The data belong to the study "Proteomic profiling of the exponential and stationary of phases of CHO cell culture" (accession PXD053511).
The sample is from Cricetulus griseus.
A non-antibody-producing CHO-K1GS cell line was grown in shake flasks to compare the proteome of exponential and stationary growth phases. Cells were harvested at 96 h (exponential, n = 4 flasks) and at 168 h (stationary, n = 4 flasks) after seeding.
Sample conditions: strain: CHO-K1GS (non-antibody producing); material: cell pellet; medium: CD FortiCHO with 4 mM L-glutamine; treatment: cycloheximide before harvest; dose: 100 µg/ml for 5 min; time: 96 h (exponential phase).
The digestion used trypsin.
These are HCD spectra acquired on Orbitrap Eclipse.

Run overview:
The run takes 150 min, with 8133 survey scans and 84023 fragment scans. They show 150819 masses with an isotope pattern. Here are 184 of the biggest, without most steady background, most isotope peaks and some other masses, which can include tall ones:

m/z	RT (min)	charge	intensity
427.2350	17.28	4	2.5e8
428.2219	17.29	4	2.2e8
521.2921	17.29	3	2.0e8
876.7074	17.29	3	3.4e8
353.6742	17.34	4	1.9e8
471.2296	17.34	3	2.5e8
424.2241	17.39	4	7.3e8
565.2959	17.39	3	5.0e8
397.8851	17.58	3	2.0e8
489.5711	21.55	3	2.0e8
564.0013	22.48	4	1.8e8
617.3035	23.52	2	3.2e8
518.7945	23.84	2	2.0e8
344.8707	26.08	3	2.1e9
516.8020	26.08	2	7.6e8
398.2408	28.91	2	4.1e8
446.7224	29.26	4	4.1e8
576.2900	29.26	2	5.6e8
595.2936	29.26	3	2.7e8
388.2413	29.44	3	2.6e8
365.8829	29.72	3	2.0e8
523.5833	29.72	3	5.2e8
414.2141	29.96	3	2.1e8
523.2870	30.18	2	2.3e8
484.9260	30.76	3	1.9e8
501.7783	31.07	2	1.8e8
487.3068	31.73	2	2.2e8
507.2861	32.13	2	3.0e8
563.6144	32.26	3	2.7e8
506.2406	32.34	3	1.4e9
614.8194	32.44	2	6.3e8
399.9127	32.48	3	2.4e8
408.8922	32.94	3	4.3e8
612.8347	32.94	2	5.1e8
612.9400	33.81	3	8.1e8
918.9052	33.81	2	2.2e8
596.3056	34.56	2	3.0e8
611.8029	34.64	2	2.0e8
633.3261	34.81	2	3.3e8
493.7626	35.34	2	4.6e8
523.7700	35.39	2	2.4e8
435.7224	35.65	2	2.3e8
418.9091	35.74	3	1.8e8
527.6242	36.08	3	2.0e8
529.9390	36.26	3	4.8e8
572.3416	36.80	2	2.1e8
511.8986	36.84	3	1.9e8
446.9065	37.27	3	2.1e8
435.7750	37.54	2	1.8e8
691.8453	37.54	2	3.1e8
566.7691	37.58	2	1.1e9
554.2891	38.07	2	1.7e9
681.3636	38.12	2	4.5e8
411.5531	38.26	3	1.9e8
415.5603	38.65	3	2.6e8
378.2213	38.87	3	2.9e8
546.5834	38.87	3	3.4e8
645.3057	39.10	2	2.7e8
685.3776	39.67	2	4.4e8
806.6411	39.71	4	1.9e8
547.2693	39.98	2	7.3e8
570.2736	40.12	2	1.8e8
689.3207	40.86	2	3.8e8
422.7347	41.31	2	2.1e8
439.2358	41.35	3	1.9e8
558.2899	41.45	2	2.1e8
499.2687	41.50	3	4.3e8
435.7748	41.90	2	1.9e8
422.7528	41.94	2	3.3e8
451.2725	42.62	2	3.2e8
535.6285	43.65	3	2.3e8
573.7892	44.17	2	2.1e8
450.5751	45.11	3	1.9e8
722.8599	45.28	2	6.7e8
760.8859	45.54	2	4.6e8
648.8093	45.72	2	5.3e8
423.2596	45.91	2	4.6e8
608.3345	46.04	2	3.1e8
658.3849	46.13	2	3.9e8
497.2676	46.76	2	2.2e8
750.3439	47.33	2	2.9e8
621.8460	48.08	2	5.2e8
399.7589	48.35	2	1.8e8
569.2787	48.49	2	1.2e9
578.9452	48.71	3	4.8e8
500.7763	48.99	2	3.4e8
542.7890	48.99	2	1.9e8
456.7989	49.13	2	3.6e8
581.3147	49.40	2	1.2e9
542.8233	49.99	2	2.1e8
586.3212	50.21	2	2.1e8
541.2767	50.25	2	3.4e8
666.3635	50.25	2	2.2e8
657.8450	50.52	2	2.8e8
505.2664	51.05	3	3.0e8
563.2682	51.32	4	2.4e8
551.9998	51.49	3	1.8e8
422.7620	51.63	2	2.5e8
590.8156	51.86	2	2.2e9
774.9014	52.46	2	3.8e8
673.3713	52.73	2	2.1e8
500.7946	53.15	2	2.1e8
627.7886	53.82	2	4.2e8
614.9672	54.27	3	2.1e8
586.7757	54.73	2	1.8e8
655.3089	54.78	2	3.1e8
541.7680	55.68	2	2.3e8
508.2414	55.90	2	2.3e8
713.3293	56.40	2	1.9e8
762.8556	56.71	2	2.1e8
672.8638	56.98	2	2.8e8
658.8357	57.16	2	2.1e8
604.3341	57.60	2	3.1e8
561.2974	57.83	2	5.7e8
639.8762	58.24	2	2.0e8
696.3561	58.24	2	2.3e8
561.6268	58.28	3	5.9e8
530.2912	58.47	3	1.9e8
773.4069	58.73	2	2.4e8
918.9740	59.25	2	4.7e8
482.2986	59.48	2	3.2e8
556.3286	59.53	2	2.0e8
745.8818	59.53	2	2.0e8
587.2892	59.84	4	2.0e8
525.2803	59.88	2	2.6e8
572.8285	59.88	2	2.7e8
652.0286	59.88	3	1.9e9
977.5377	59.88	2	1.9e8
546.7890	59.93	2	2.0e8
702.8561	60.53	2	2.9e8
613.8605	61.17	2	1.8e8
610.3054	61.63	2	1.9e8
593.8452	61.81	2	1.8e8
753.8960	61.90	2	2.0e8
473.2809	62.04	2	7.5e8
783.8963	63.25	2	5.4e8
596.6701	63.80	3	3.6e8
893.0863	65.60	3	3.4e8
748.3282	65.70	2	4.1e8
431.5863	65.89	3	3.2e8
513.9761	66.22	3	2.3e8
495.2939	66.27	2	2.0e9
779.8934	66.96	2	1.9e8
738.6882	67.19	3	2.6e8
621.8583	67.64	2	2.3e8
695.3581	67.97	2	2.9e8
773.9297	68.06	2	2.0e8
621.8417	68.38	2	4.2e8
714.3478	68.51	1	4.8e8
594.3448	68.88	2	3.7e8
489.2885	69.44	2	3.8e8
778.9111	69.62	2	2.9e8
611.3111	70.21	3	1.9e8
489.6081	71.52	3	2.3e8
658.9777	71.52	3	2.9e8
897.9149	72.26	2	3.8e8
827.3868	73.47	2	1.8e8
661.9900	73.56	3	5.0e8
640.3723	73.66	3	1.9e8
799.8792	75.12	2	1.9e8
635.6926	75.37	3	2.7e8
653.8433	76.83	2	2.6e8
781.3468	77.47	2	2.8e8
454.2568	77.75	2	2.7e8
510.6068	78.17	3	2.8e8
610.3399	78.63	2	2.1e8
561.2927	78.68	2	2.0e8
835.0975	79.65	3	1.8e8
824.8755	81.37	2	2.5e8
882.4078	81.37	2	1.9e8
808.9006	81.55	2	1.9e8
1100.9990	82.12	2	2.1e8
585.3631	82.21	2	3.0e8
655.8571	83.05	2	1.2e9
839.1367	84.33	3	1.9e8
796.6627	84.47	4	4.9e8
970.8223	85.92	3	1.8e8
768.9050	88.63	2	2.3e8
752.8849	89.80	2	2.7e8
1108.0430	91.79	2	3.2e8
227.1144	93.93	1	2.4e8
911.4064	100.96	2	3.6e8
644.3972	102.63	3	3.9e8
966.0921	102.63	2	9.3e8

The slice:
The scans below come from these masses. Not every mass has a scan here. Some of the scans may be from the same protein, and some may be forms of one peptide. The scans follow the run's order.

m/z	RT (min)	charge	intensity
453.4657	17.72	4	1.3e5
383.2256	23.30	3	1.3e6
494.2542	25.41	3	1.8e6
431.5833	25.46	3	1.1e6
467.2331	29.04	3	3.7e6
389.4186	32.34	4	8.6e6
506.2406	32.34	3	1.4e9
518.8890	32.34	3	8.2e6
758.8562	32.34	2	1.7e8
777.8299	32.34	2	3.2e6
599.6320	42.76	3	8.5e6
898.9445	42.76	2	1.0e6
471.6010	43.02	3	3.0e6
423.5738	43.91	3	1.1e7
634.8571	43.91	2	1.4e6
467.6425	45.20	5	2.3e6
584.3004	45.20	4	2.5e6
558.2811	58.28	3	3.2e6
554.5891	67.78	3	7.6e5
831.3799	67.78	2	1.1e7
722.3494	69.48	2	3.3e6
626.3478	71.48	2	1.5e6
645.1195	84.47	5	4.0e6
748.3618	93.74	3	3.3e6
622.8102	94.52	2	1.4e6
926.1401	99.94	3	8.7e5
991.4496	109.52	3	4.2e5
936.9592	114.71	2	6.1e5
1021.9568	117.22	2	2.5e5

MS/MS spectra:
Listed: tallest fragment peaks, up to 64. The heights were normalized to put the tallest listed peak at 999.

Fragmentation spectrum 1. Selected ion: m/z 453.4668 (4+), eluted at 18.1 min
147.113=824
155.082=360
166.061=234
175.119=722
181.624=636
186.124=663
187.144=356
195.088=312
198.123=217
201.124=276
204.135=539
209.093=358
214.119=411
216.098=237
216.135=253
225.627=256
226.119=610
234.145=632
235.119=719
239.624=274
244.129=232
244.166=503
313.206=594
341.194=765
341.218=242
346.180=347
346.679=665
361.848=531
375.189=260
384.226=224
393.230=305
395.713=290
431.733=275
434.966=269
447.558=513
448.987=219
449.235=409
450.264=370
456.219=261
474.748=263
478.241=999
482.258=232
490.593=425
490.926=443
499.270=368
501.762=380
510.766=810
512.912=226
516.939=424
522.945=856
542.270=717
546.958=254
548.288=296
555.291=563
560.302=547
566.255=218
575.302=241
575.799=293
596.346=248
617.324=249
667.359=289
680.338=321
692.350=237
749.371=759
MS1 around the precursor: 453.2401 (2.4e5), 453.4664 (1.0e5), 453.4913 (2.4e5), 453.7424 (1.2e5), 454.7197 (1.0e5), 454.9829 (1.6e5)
What each peak is: y1 (147.113) | y2 (234.145) | y7^2 (393.230) | y9^2 (499.270) | y13^3 (512.912) | y14^3 (566.255) | y2-H2O (216.135) | y7-H2O^2 (384.226) | y12-NH3^2 (680.338)
Candidate sequences:
* LC(cam)C(cam)QNHPDTHTLVSK via the M+1 peak (moderate, 70%)

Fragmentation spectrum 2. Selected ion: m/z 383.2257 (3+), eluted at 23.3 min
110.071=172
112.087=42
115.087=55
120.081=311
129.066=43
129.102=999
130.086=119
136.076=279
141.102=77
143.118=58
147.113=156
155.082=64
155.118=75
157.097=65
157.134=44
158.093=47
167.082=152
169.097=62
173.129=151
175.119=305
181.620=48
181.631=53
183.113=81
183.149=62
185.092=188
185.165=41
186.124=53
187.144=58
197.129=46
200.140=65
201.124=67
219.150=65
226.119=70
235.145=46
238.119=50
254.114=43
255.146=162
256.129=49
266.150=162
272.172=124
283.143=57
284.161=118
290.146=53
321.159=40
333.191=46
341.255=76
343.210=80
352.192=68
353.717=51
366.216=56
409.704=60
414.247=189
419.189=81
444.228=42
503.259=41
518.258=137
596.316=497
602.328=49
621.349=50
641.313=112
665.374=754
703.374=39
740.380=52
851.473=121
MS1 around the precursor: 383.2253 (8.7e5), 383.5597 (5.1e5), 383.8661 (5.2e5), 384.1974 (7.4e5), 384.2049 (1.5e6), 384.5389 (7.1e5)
What each peak is: y1 (147.113) | y4^2 (235.145) | y1-H2O (129.102) | y1-NH3 (130.086) | b3-H2O^2 (169.097) | immonium R-NH3 (112.087)
Candidate sequences:
* KPERPAQPPK (low, 60%)

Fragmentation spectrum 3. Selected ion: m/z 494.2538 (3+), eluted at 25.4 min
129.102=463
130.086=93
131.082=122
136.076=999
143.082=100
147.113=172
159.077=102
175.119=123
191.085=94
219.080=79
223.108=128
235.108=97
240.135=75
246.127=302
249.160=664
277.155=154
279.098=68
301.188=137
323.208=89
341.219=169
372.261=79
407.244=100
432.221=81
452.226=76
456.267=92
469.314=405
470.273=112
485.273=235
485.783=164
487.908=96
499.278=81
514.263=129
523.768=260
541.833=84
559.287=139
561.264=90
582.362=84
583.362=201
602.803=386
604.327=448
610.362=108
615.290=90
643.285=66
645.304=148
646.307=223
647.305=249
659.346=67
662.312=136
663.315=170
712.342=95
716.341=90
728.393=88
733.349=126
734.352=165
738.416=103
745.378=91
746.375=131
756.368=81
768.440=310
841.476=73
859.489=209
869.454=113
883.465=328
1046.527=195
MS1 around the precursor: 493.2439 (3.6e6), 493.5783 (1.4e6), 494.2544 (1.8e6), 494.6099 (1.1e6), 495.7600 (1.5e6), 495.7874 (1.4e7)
What each peak is: y1 (147.113) | y3 (372.261) | y4 (469.314) | y5 (583.362) | y7 (768.440) | y8 (883.465) | y9 (1046.527) | y9^2 (523.768) | y10^2 (559.287) | y11^2 (602.803) | y12^2 (659.346) | b2 (277.155) | y1-H2O (129.102) | y1-NH3 (130.086) | a2 (249.160) | int SA-CO (131.082) | int SA (159.077) | int AY (235.108) | int YD (279.098) | int PPK (323.208) | immonium Y (136.076)
Candidate sequences:
* YLSAYDGQNPPKK (very high, 99%)

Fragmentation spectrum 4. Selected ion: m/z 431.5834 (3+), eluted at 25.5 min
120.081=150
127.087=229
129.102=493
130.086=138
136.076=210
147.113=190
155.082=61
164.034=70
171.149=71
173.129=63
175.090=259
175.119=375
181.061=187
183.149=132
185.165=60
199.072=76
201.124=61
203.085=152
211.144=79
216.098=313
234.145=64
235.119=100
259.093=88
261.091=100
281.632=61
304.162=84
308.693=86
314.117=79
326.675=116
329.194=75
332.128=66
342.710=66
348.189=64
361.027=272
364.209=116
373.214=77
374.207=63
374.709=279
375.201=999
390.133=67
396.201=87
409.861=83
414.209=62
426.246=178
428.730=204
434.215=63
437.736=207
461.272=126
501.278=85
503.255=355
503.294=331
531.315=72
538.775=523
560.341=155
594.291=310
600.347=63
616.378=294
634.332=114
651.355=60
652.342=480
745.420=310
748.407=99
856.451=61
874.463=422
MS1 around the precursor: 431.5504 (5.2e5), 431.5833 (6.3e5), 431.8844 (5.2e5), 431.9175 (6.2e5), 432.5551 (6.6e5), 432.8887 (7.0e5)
What each peak is: y1 (147.113) | y2 (234.145) | y3 (348.189) | y4 (461.272) | y5 (560.341) | b6 (634.332) | y1-H2O (129.102) | y1-NH3 (130.086)
Candidate sequences:
* VPHTQAVVLNSK (high, 90%)
Probably co-isolated: SQAMEELKAER (3+, m/z 431.22): y1 (175.119) | b2 (216.098) | y2 (304.162) | y3 (375.201) | y4 (503.294) | y5 (616.378) | y6 (745.420) | y7 (874.463)

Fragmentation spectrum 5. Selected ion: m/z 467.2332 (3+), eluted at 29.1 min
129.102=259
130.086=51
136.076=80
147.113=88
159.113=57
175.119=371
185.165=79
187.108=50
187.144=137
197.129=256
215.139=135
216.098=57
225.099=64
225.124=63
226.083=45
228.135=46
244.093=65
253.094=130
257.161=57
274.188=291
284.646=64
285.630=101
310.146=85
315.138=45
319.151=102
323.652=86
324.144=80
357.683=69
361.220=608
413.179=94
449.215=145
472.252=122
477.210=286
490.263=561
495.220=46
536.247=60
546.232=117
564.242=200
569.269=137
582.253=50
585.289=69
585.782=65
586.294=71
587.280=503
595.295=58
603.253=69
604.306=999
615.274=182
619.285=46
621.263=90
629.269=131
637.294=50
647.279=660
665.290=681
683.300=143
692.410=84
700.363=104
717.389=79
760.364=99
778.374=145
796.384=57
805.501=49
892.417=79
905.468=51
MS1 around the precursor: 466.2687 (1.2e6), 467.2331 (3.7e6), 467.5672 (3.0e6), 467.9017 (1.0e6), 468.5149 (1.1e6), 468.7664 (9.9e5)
What each peak is: y1 (175.119) | y2 (274.188) | y3 (361.220) | y4 (490.263) | y5 (604.306) | y6 (717.389) | y8 (905.468) | b4 (495.220) | b5 (582.253) | b6 (683.300) | b7 (796.384) | y2-NH3 (257.161) | y4-H2O (472.252) | y5-H2O (586.294) | y5-NH3 (587.280) | y6-NH3 (700.363) | b2-H2O (225.124) | b4-H2O (477.210) | b5-H2O (564.242) | b6-H2O (665.290) | b7-H2O (778.374) | b8-H2O (892.417) | a2 (215.139) | int SV-CO (159.113) | int SV (187.108) | int NE-CO (216.098) | int HS (225.099) | int NE-H2O (226.083) | int LN (228.135) | int NE (244.093) | int DH (253.094)
Candidate sequences:
* ELDHSTLNESVR (very high, 99%)

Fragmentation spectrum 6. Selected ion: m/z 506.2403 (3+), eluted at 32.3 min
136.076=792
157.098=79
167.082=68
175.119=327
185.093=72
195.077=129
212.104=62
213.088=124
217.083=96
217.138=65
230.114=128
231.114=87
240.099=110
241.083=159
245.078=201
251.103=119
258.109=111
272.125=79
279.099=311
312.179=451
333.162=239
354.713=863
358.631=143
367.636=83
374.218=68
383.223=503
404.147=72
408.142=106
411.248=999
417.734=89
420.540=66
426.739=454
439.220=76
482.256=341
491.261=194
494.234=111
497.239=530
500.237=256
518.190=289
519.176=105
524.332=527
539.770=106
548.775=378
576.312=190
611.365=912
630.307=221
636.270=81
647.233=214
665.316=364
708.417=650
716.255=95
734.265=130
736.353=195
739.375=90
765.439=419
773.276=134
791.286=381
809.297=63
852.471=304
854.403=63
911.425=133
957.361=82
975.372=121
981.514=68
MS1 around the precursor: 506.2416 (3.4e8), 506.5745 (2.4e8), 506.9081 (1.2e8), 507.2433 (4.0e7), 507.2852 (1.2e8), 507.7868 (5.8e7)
What each peak is: y1 (175.119) | y2 (312.179) | y3 (411.248) | y4 (524.332) | y5 (611.365) | y6 (708.417) | y6^2 (354.713) | y7 (765.439) | y7^2 (383.223) | y8 (852.471) | y8^2 (426.739) | y9 (981.514) | y9^2 (491.261) | y10^2 (548.775) | y11^2 (630.307) | y11^3 (420.540) | b2 (258.109) | b7 (809.297) | y7-H2O^2 (374.218) | y8-H2O^2 (417.734) | y9-H2O^2 (482.256) | y10-H2O^2 (539.770) | b2-H2O (240.099) | b2-NH3 (241.083) | b3-NH3 (404.147) | b4-H2O (518.190) | b4-NH3 (519.176) | b5-H2O (647.233) | b6-H2O (734.265) | b7-H2O (791.286) | b9-H2O (975.372) | a2 (230.114) | p-H2O^3 (500.237) | int PS-H2O (167.082) | int PS (185.093) | int ES (217.083) | int DE (245.078) | int YD-CO (251.103) | int YD (279.099) | int EYD (408.142) | immonium Y (136.076)
Candidate sequences:
* QEYDESGPSIVHR (very high, 99%)
Probably co-isolated: VGDYGSLSGR (2+, m/z 505.75): b2 (157.098) | b3 (272.125) | y6 (576.312) | y7 (739.375) | y8 (854.403) | y9 (911.425)

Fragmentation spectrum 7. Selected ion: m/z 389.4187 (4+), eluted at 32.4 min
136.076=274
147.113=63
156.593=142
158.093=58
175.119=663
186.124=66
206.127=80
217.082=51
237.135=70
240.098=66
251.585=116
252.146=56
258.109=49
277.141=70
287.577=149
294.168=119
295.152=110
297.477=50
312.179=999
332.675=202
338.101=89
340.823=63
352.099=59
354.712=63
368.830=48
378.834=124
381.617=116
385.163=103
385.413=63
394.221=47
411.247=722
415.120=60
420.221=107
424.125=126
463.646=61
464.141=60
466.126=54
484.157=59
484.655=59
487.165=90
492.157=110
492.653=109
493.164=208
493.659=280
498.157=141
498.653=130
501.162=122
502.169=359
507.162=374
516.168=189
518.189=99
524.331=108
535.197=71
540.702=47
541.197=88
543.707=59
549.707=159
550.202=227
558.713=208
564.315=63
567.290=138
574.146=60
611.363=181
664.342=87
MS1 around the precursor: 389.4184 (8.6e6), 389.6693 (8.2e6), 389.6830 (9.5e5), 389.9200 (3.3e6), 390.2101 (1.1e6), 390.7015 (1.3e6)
Compared with scan 6, this peptide measures about 37.95 Da heavier. Recurring here: scan 6's b2, y1, y2, y3, y4, y5 and y6^2.
What each peak is: y1 (175.119) | y2 (312.179) | y2^2 (156.593) | y3 (411.247) | y3^2 (206.127) | y4 (524.331) | y5 (611.363) | y6^2 (354.712) | y10^3 (378.834) | b2 (258.109) | b4 (574.146) | y1-NH3 (158.093) | y2-H2O (294.168) | y2-NH3 (295.152) | y3-NH3 (394.221) | b2-H2O (240.098) | p-NH3^4 (385.163) | int ES (217.082) | int VH (237.135) | immonium Y (136.076) | p-NH3^4 M+1 (385.413)
Candidate sequences:
* QEYDESGPSIVHR plus a calcium ion in place of two protons (+37.947 Da), site not determined (high, 90%)

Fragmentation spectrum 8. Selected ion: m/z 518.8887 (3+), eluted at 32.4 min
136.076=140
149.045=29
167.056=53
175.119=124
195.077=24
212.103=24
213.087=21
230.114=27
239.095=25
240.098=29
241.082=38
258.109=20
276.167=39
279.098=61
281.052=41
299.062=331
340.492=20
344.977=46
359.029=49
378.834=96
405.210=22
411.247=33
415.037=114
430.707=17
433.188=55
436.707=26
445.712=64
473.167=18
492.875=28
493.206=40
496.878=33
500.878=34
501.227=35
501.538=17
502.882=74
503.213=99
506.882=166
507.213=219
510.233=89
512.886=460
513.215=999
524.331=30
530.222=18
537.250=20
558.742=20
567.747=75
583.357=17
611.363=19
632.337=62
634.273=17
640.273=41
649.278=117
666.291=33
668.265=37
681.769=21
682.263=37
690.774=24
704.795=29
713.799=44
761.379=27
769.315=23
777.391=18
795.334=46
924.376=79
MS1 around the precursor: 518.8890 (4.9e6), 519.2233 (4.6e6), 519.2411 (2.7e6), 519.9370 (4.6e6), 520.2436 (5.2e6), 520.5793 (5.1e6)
The same neutral mass as scan 7, in a different charge state and at about the same time. A modification may sit on another residue here, which would move the fragments between the two sites. Shared peaks include that scan's b2, y1, y3, y4, y5 and y10^3.
What each peak is: y1 (175.119) | y3 (411.247) | y4 (524.331) | y5 (611.363) | y9^2 (510.233) | y10^2 (567.747) | y10^3 (378.834) | y11^2 (649.278) | y11^3 (433.188) | y12^2 (713.799) | b2 (258.109) | b12^2 (690.774) | y9-H2O^2 (501.227) | y10-H2O^2 (558.742) | y11-H2O^2 (640.273) | y12-H2O^2 (704.795) | b2-H2O (240.098) | b2-NH3 (241.082) | b12-H2O^2 (681.769) | b12-NH3^2 (682.263) | a2 (230.114) | p-H2O^3 (512.886) | p-NH3^3 (513.215) | int YD (279.098) | immonium Y (136.076)
Candidate sequences:
* QEYDESGPSIVHR with a calcium ion in place of two protons (+37.947 Da) (unlocalised) (high, 90%)

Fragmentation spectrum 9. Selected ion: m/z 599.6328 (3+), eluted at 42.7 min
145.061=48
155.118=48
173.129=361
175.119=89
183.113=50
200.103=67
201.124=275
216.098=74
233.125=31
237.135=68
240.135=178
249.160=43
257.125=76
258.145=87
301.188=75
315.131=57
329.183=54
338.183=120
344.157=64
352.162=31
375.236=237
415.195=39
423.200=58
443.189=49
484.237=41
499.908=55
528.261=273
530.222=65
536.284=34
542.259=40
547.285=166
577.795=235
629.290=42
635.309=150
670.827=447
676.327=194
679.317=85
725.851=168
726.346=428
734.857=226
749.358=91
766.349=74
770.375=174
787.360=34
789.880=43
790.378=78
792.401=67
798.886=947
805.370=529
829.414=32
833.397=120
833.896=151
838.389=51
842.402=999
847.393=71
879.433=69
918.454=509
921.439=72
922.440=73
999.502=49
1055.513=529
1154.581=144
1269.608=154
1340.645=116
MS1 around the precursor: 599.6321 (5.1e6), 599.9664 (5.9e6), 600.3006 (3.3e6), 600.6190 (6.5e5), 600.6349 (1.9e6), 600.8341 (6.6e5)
What each peak is: y1 (175.119) | y3 (375.236) | y5 (547.285) | y6 (676.327) | y7 (805.370) | y8 (918.454) | y9 (1055.513) | y9^2 (528.261) | y10 (1154.581) | y10^2 (577.795) | y11 (1269.608) | y11^2 (635.309) | y12 (1340.645) | y12^2 (670.827) | y13^2 (734.857) | y14^2 (770.375) | y15^2 (798.886) | y16^2 (842.402) | b2 (201.124) | b3 (258.145) | b4 (329.183) | b9 (879.433) | y7-H2O (787.360) | y13-H2O^2 (725.851) | y13-NH3^2 (726.346) | y15-H2O^2 (789.880) | y15-NH3^2 (790.378) | y16-H2O^2 (833.397) | y16-NH3^2 (833.896) | b2-H2O (183.113) | b3-H2O (240.135) | a2 (173.129) | a4 (301.188) | int SG (145.061) | int AQ (200.103) | int SGA (216.098) | int VH (237.135) | int GAQ (257.125) | int QAD (315.131) | int SGAQ (344.157) | int DVH (352.162) | int ADVH (423.200)
Candidate sequences:
* LSGAQADVHIEEGDSIR (very high, 99%)

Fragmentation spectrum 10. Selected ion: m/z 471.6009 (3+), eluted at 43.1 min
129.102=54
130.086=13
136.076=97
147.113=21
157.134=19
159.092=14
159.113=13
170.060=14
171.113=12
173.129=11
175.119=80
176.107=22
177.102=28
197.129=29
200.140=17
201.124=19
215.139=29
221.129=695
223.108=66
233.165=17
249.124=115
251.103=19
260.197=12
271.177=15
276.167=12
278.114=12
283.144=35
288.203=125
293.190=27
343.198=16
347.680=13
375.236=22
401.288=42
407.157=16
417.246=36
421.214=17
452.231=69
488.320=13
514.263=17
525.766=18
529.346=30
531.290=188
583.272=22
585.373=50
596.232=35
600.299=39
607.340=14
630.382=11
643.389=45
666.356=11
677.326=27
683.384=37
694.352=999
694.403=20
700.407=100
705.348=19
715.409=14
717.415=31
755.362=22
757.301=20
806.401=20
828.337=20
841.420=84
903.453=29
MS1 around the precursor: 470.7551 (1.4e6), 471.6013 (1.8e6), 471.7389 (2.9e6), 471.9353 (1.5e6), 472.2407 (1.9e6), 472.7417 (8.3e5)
What each peak is: y1 (175.119) | y2 (288.203) | y3 (401.288) | y4 (529.346) | y5 (643.389) | y6 (700.407) | b5 (600.299) | y2-NH3 (271.177) | y6-NH3 (683.384) | b5-NH3 (583.272)
Candidate sequences:
* IKEDNIGNQLLR (high, 90%)

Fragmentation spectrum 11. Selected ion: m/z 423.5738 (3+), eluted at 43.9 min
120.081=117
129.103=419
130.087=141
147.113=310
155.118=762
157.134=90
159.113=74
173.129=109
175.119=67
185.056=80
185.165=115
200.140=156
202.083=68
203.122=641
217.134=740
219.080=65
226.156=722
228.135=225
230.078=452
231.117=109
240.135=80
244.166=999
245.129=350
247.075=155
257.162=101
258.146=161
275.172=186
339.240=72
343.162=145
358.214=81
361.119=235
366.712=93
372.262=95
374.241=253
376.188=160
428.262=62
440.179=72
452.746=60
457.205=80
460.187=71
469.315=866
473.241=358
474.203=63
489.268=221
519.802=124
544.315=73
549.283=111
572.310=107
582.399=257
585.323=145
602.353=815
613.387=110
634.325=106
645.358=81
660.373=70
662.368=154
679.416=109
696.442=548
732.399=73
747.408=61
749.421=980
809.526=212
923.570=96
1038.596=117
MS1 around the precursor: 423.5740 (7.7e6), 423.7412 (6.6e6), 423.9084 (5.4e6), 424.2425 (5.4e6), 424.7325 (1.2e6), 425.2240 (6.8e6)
What each peak is: y1 (147.113) | y2 (244.166) | y3 (372.262) | y4 (469.315) | y5 (582.399) | y6 (696.442) | y7 (809.526) | y8 (923.570) | y9 (1038.596) | y9^2 (519.802) | y10^2 (585.323) | b2 (231.117) | b4 (460.187) | y1-H2O (129.103) | y1-NH3 (130.087) | y2-H2O (226.156) | y6-NH3 (679.416) | a2 (203.122) | int LPK (339.240) | int DNL (343.162) | int MDN (361.119) | int DNLN (457.205) | int MDNL (474.203)
Candidate sequences:
* VMDNLNLPKPK (very high, 99%)

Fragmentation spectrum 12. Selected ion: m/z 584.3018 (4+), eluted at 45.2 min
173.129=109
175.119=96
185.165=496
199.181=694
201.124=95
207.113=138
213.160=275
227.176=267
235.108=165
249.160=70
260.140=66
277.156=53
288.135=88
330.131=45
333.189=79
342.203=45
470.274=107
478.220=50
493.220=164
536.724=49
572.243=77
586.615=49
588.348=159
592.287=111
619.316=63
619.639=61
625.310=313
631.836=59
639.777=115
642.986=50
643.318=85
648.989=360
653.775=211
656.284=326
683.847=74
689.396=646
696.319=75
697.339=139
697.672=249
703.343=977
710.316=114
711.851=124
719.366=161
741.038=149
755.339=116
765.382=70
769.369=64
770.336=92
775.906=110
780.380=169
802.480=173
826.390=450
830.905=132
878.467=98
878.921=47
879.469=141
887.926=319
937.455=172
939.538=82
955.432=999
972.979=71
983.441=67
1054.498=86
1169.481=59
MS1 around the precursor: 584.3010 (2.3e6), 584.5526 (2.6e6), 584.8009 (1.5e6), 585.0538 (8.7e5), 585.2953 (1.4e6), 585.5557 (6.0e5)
What each peak is: y1 (175.119) | y6 (588.348) | y7 (689.396) | y8 (802.480) | y9 (939.538) | y9^2 (470.274) | y12^2 (631.836) | y13^2 (711.851) | y14^2 (780.380) | y15^2 (830.905) | y16^2 (887.926) | y16^3 (592.287) | y17^2 (937.455) | y17^3 (625.310) | y18^2 (972.979) | y18^3 (648.989) | y19^3 (703.343) | y20^3 (741.038) | b2 (227.176) | y16-H2O^2 (878.921) | a2 (199.181) | int VL-CO (185.165) | int YA-CO (207.113) | int VL (213.160) | int YA (235.108) | int LY-CO (249.160) | int LY (277.156)
Candidate sequences:
* LLYAVNTHC(cam)HADHITGSGVLR (very high, 99%)

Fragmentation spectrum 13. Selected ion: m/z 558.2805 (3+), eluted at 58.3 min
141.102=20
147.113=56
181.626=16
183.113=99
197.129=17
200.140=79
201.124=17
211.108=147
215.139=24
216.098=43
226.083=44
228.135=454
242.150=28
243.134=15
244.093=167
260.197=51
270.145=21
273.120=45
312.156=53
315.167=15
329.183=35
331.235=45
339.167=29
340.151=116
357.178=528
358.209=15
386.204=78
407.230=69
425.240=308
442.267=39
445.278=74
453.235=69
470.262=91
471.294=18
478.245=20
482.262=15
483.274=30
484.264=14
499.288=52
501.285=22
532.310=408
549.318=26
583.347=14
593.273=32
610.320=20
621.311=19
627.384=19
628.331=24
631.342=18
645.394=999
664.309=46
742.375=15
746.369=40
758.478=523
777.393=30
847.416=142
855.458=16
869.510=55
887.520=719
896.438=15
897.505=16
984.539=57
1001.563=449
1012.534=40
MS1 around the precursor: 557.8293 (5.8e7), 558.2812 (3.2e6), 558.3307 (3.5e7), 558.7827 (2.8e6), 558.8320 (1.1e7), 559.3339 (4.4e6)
What each peak is: y4 (478.245) | y5 (593.273) | y6 (664.309) | y7 (777.393) | b5 (621.311) | b7 (896.438) | b2-NH3 (226.083)
Candidate sequences:
* NQHLQFQLADMATR (high, 90%)
Probably co-isolated: INEILSNALK (2+, m/z 557.83): y1 (147.113) | b2 (228.135) | y2 (260.197) | y3 (331.235) | b3 (357.178) | y4 (445.278) | b4 (470.262) | y5 (532.310) | b5 (583.347) | y6 (645.394) | y7 (758.478) | b8 (855.458) | y8 (887.520) | y9 (1001.563)

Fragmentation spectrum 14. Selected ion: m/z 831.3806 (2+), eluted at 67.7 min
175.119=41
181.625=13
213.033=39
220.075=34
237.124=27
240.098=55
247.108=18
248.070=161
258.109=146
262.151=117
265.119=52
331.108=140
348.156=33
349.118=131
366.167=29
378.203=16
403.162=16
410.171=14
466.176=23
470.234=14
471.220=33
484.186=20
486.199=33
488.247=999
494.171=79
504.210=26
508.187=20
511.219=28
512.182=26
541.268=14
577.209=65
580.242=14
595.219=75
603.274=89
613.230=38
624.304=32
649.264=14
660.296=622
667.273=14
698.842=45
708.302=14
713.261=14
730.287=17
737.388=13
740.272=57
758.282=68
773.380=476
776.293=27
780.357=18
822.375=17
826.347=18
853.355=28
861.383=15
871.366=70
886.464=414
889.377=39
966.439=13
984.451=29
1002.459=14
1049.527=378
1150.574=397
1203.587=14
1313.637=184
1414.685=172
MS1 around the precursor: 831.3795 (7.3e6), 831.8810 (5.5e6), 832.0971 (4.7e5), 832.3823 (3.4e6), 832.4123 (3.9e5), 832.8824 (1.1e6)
What each peak is: y1 (175.119) | y2 (262.151) | y4 (488.247) | y5 (603.274) | y6 (660.296) | y7 (773.380) | y8 (886.464) | y9 (1049.527) | y10 (1150.574) | y11 (1313.637) | y12 (1414.685) | b2 (248.070) | b3 (349.118) | b4 (512.182) | b5 (613.230) | b6 (776.293) | b7 (889.377) | b8 (1002.459) | y4-H2O (470.234) | y4-NH3 (471.220) | y12-H2O^2 (698.842) | b3-H2O (331.108) | b4-H2O (494.171) | b5-H2O (595.219) | b6-H2O (758.282) | b7-H2O (871.366) | b8-H2O (984.451) | a2 (220.075) | a4 (484.186) | a7 (861.383) | p-H2O^2 (822.375) | int TY-CO (237.124) | int TY-H2O (247.108) | int TY (265.119) | int TYT-H2O (348.156) | int TYT (366.167) | int TYL (378.203) | int YTYL (541.268)
Candidate sequences:
* SC(cam)TYTYLLGDPESR (very high, 99%)

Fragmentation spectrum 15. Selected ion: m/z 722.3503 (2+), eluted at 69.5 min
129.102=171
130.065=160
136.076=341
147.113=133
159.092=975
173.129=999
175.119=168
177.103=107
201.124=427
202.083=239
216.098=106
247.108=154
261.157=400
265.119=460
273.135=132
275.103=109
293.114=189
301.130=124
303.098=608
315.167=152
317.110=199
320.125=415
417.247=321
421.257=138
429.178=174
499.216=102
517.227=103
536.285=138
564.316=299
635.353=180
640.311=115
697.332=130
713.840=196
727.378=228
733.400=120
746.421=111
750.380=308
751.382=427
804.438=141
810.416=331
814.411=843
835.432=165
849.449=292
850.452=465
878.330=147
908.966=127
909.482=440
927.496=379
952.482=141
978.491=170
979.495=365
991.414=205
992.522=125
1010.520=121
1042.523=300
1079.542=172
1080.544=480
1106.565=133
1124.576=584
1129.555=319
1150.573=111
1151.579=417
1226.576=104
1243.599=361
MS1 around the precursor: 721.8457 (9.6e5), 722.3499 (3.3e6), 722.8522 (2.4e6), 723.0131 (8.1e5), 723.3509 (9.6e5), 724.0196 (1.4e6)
What each peak is: y2 (320.125) | b5 (640.311) | b6 (697.332) | b7 (810.416) | b8 (909.482) | b10 (1124.576) | b9-H2O (992.522) | b10-H2O (1106.565) | p-NH3^2 (713.840) | int VTN (315.167) | immonium Y (136.076) | immonium W (159.092)
Candidate sequences:
* YPIEHGIVTNWD (high, 95%)

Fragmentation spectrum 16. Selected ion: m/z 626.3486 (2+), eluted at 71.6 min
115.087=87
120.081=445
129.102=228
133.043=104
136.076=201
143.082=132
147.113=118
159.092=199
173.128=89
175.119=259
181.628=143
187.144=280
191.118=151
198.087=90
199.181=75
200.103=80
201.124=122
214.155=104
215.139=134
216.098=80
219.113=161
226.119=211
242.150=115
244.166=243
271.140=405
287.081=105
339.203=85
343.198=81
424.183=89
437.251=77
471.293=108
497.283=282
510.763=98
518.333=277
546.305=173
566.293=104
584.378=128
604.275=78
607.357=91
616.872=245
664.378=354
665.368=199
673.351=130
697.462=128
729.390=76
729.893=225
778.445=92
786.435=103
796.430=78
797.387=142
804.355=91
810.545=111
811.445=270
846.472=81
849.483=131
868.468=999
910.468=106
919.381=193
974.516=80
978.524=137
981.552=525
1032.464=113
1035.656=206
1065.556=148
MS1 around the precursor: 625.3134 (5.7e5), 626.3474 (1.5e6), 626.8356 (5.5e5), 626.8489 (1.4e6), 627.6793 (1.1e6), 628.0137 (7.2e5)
What each peak is: y1 (175.119) | y3 (437.251) | y5 (607.357) | y6 (664.378) | y7 (811.445) | y8 (868.468) | y9 (981.552) | b2 (143.082) | b3 (271.140) | a2 (115.087) | immonium F (120.081) | immonium Y (136.076)
Candidate sequences:
* AAQLGFGGIYVR (very high, 99%)

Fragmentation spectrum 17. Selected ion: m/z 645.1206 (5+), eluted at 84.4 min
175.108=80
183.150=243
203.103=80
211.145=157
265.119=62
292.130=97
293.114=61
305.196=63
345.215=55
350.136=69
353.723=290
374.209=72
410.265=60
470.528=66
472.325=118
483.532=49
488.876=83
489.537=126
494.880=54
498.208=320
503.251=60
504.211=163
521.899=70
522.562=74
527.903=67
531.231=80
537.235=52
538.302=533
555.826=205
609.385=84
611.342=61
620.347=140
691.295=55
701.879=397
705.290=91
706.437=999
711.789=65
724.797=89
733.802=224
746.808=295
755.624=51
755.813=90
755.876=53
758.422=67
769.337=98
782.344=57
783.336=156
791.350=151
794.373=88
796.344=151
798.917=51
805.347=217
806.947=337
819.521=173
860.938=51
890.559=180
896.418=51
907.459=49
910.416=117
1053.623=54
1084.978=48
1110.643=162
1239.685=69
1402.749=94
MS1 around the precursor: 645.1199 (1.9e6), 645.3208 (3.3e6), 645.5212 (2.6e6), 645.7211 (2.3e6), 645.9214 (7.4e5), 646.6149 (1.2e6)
What each peak is: y4 (472.325) | y5 (609.385) | y5^2 (305.196) | y6 (706.437) | y6^2 (353.723) | y7 (819.521) | y7^2 (410.265) | y8 (890.559) | y9 (1053.623) | y10 (1110.643) | y10^2 (555.826) | y11 (1239.685) | y11^2 (620.347) | y12 (1402.749) | y12^2 (701.879) | y13^2 (758.422) | y14^2 (806.947) | y14^3 (538.302) | b2 (203.103) | b14^2 (705.290) | b15^2 (755.813) | b16^2 (805.347) | b18^2 (910.416) | b21^2 (1084.978) | y11-H2O^2 (611.342) | b15-H2O^2 (746.808) | b16-H2O^2 (796.344) | a2 (175.108) | int PI-CO (183.150) | int PI (211.145) | int YE-CO (265.119) | int GYA (292.130) | int YE (293.114) | int YEG (350.136) | int PIY (374.209) | int PIYE (503.251)
Candidate sequences:
* TTGIVMDSGDGVTHTVPIYEGYALPHAILR plus a calcium ion in place of two protons (+37.947 Da), site not determined (low, 40%)

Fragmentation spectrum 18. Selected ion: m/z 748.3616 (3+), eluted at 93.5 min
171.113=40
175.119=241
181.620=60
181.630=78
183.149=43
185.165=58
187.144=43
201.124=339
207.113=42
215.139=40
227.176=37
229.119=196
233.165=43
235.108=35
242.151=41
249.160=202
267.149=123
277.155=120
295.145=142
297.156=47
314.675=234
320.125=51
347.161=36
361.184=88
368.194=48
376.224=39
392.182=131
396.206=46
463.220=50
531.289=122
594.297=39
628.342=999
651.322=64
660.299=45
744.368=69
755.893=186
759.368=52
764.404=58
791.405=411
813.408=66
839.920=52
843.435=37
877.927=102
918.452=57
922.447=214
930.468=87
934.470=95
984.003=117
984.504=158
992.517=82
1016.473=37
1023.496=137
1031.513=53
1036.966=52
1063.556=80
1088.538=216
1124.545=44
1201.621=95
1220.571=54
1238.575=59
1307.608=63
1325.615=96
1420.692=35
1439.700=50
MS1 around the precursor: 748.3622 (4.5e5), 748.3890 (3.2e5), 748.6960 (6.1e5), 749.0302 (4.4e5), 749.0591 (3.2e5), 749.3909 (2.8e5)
What each peak is: y1 (175.119) | y3 (361.184) | y5 (531.289) | y6 (628.342) | y6^2 (314.675) | y7 (791.405) | y7^2 (396.206) | y8 (922.447) | y9 (1023.496) | y10 (1124.545) | y12 (1238.575) | b2 (229.119) | b3 (392.182) | b4 (463.220) | b12 (1220.571) | b6-H2O (660.299) | b7-H2O (759.368) | a2 (201.124) | int GI (171.113) | int YA-CO (207.113) | int YA (235.108) | int GIA (242.151) | int LY-CO (249.160) | int LY (277.155)
Candidate sequences:
* DLYANTVLS(fo)GGTTMYPGIADR (very low, 20%)
* DLYANT(fo)VLSGGTTMYPGIADR (very low, 5%)

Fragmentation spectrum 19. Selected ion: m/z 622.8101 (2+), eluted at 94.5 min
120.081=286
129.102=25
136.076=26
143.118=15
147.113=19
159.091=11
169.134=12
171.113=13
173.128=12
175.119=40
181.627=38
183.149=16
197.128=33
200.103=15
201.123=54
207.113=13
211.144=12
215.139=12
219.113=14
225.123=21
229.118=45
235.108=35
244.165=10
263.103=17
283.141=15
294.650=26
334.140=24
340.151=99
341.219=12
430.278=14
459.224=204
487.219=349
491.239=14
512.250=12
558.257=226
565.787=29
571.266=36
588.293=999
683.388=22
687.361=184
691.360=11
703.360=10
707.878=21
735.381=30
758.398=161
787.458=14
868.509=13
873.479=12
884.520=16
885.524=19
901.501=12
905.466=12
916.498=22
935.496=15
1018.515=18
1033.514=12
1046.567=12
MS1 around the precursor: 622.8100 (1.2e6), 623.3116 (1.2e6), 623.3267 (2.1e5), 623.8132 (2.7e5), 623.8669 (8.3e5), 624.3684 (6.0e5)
What each peak is: y1 (175.119) | y4 (491.239) | y5 (588.293) | y5^2 (294.650) | y6 (687.361) | y7 (758.398) | y8 (905.466) | b2 (225.123) | b3 (340.151) | b4 (487.219) | b5 (558.257) | y5-NH3 (571.266) | b2-H2O (207.113) | a2 (197.128) | a4 (459.224) | int AV-CO (143.118) | int AV (171.113) | int ID-CO (201.123) | int FA (219.113) | int ID (229.118) | int DF-CO (235.108) | int DF (263.103) | int PAN (283.141) | int DFA (334.140) | immonium F (120.081)
Candidate sequences:
* (pyro)-QIDFAVPANMR (very high, 99%)

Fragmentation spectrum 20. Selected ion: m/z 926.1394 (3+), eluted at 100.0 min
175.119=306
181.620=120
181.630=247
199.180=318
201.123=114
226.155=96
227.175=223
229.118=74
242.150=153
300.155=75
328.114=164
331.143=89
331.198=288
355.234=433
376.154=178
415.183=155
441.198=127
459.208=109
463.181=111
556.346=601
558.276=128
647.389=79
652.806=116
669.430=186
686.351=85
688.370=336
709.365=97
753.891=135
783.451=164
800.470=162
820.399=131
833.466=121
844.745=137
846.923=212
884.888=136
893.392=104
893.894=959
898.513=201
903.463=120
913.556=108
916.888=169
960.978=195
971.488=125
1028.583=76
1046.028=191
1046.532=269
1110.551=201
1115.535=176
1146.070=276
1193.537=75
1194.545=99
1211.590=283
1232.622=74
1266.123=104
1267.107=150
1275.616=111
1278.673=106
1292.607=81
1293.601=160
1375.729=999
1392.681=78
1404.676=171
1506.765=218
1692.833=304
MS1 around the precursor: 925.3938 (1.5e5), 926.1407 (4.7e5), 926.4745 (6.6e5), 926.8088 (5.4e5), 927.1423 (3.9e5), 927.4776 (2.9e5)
What each peak is: y3 (331.198) | y5 (556.346) | y6 (669.430) | y7 (800.470) | y8 (913.556) | y9 (1028.583) | y11 (1278.673) | y12 (1375.729) | y12^2 (688.370) | y13 (1506.765) | y13^2 (753.891) | y15 (1692.833) | y15^2 (846.923) | y16^2 (903.463) | y17^2 (960.978) | y19^2 (1046.028) | y20^2 (1110.551) | y21^2 (1146.070) | y22^2 (1211.590) | y23^2 (1275.616) | b2 (227.175) | b3 (355.234) | b6 (686.351) | b9 (971.488) | y7-NH3 (783.451) | y23-NH3^2 (1267.107) | a2 (199.180) | int ID-CO (201.123) | int PK (226.155) | int ID (229.118) | int LQ (242.150) | int EGI (300.155) | int QMA (331.143) | int EGID (415.183) | int PSYD (463.181) | y19^2 M+1 (1046.532)
Candidate sequences:
* ILQMAEGIDIGEMPSYDLMLPKPSK (very high, 99%)

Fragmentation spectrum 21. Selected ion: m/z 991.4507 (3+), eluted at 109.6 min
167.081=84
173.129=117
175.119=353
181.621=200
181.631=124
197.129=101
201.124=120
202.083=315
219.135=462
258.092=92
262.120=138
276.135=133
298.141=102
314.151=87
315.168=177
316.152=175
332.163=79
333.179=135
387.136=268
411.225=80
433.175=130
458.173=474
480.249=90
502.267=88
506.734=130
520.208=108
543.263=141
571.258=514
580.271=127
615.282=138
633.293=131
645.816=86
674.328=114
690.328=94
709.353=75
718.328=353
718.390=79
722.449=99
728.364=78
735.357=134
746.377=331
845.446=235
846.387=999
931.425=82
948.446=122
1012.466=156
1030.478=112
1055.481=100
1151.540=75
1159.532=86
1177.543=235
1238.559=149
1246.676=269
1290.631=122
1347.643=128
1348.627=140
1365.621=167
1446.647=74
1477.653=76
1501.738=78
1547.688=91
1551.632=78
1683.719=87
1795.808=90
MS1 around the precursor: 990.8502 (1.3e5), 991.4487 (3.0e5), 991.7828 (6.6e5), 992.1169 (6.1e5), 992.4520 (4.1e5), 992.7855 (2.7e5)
What each peak is: y2 (219.135) | y3 (333.179) | y4 (480.249) | y8 (948.446) | y12 (1365.621) | y16 (1795.808) | b2 (258.092) | b3 (387.136) | b4 (458.173) | b5 (571.258) | b6 (718.328) | b7 (846.387) | b9 (1030.478) | b10 (1177.543) | b11 (1290.631) | b12 (1347.643) | y2-H2O (201.124) | y3-H2O (315.168) | y3-NH3 (316.152) | y8-NH3 (931.425) | y19-NH3^2 (1055.481) | b9-H2O (1012.466) | b10-H2O (1159.532) | a5 (543.263) | a6 (690.328) | int NS (202.083) | int FN (262.120) | int FQ (276.135) | int PEA (298.141) | int PSF-H2O (314.151) | int PSF (332.163) | int PEAL (411.225) | int PSFLG (502.267)
Candidate sequences:
* C(cam)PEALFQPSFLGMESC(cam)GIHETTFNSI (very high, 99%)

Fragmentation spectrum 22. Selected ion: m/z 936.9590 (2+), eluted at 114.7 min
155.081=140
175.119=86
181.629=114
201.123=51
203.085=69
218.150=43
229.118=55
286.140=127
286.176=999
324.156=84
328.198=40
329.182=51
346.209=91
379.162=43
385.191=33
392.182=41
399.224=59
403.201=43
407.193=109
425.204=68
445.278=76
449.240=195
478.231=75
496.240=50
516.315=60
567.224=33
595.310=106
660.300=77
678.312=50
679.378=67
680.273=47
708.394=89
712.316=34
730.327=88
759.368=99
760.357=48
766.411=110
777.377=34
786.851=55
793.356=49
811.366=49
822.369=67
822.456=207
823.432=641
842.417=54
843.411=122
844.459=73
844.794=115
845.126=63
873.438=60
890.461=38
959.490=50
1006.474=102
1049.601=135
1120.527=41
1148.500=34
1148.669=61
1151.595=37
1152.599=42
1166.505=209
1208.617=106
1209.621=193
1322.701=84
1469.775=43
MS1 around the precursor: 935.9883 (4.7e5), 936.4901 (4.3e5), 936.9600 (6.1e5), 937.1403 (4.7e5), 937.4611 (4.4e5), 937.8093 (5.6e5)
What each peak is: y3 (286.176) | y4 (449.240) | b2 (229.118) | b3 (392.182) | b6 (678.312) | b7 (777.377) | b8 (890.461) | b6-H2O (660.300) | b7-H2O (759.368) | b7-NH3 (760.357) | b8-NH3 (873.438) | b9-H2O (959.490) | a2 (201.123)
Candidate sequences:
* DLYANTVLSGGTTMYPGI (high, 90%)

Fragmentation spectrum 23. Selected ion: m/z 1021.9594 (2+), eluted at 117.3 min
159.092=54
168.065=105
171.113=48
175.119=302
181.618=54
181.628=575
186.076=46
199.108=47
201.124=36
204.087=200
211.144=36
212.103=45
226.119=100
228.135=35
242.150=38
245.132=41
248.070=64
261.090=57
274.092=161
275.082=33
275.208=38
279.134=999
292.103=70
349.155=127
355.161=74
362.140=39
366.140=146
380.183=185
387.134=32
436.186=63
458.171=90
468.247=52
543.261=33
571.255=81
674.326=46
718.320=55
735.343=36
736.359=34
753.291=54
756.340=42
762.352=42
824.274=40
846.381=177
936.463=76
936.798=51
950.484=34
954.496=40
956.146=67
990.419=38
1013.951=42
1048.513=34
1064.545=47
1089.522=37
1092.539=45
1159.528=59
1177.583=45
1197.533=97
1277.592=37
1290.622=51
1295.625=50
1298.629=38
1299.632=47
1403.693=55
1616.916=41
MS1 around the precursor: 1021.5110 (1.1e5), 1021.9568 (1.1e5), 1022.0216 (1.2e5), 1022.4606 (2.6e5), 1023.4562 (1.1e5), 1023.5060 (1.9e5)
Relative to scan 21, the neutral mass is about 929.43 Da lighter. Shared peaks include scan 21's b3, b4, b5, b6, b7 and b11. Moved by the same mass: that scan's y12 to 436.186 (y4 here).
What each peak is: y3 (349.155) | y4 (436.186) | y7 (753.291) | y11 (1197.533) | b3 (387.134) | b4 (458.171) | b5 (571.255) | b6 (718.320) | b7 (846.381) | b11 (1290.622) | y2-H2O (171.113) | b10-H2O (1159.528) | a5 (543.261)
Candidate sequences:
* C(cam)PEALFQPSFLGMESC(cam)GI (high, 90%)

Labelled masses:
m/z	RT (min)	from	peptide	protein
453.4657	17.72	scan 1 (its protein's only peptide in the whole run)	LC(cam)C(cam)QNHPDTHTLVSK via the M+1 peak (uncertain)	Znfx1, if the peptide is right (rests on one peptide)
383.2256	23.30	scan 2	KPERPAQPPK (uncertain)	Phosphatidylinositol 4-kinase beta (A0A2Z6L7M7), if the peptide is right
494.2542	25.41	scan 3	YLSAYDGQNPPKK	NF-kappa-B-repressing factor (A0A8C2LD81)
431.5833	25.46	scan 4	VPHTQAVVLNSK	Phosphatidylinositol 4-kinase beta (A0A2Z6L7M7)
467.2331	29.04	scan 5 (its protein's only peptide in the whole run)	ELDHSTLNESVR	Protein YIPF (A0A061HXZ7) (rests on one peptide)
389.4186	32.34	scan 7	QEYDESGPSIVHR with a calcium ion in place of two protons (+37.947 Da) (unlocalised)	ACTB
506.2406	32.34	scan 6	QEYDESGPSIVHR	ACTB
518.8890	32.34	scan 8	QEYDESGPSIVHR with a calcium ion in place of two protons (+37.947 Da) (unlocalised)	ACTB
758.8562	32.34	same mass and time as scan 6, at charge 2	QEYDESGPSIVHR	ACTB
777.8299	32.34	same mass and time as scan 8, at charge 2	QEYDESGPSIVHR with a calcium ion in place of two protons (+37.947 Da) (unlocalised)	ACTB
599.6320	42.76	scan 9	LSGAQADVHIEEGDSIR	Ethe1
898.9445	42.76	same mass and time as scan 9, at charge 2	LSGAQADVHIEEGDSIR	Ethe1
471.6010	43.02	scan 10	IKEDNIGNQLLR	NF-kappa-B-repressing factor (A0A8C2LD81)
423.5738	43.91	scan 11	VMDNLNLPKPK	Ethe1
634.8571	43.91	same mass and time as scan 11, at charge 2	VMDNLNLPKPK	Ethe1
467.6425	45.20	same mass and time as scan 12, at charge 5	LLYAVNTHC(cam)HADHITGSGVLR	Ethe1
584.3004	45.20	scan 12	LLYAVNTHC(cam)HADHITGSGVLR	Ethe1
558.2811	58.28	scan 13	NQHLQFQLADMATR	Acad8
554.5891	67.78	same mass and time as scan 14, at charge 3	SC(cam)TYTYLLGDPESR	Ethe1
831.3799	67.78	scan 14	SC(cam)TYTYLLGDPESR	Ethe1
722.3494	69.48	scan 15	YPIEHGIVTNWD	ACTB
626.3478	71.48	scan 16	AAQLGFGGIYVR	Acad8
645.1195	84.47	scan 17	TTGIVMDSGDGVTHTVPIYEGYALPHAILR plus a calcium ion in place of two protons (+37.947 Da), site not determined (only a guess)	ACTB, if the peptide is right
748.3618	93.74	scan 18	DLYANTVLS(fo)GGTTMYPGIADR (only a guess)	ACTB, if the peptide is right
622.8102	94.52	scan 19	(pyro)-QIDFAVPANMR	Ethe1
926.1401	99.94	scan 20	ILQMAEGIDIGEMPSYDLMLPKPSK	NF-kappa-B-repressing factor (A0A8C2LD81)
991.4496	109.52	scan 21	C(cam)PEALFQPSFLGMESC(cam)GIHETTFNSI	ACTB
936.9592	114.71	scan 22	DLYANTVLSGGTTMYPGI	ACTB
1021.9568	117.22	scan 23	C(cam)PEALFQPSFLGMESC(cam)GI	ACTB

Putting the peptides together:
- Scans 3, 10 and 20: 3 peptides of NF-kappa-B-repressing factor (A0A8C2LD81). These scans cover residues 100-124, 129-141 and 645-656 of its 786 residues.
- Scans 6, 7, 8, 15, 21, 22 and 23: 5 peptides of Actin, cytoplasmic 1 (ACTB, P48975). These scans cover residues 69-80, 257-282, 292-309 and 360-372 of its 375 residues. Scans 17 and 18 may belong here too.
- Scans 9, 11, 12, 14 and 19: 5 peptides of Persulfide dioxygenase ETHE1, mitochondrial (Ethe1, A0A8C2LC08). These scans cover residues 33-46, 72-92, 105-121 and 225-246 of its 254 residues.
- Scans 13 and 16: 2 peptides of Isobutyryl-CoA dehydrogenase, mitochondrial (Acad8, A0A9J7FW54). These scans cover residues 142-153 and 373-386 of its 476 residues.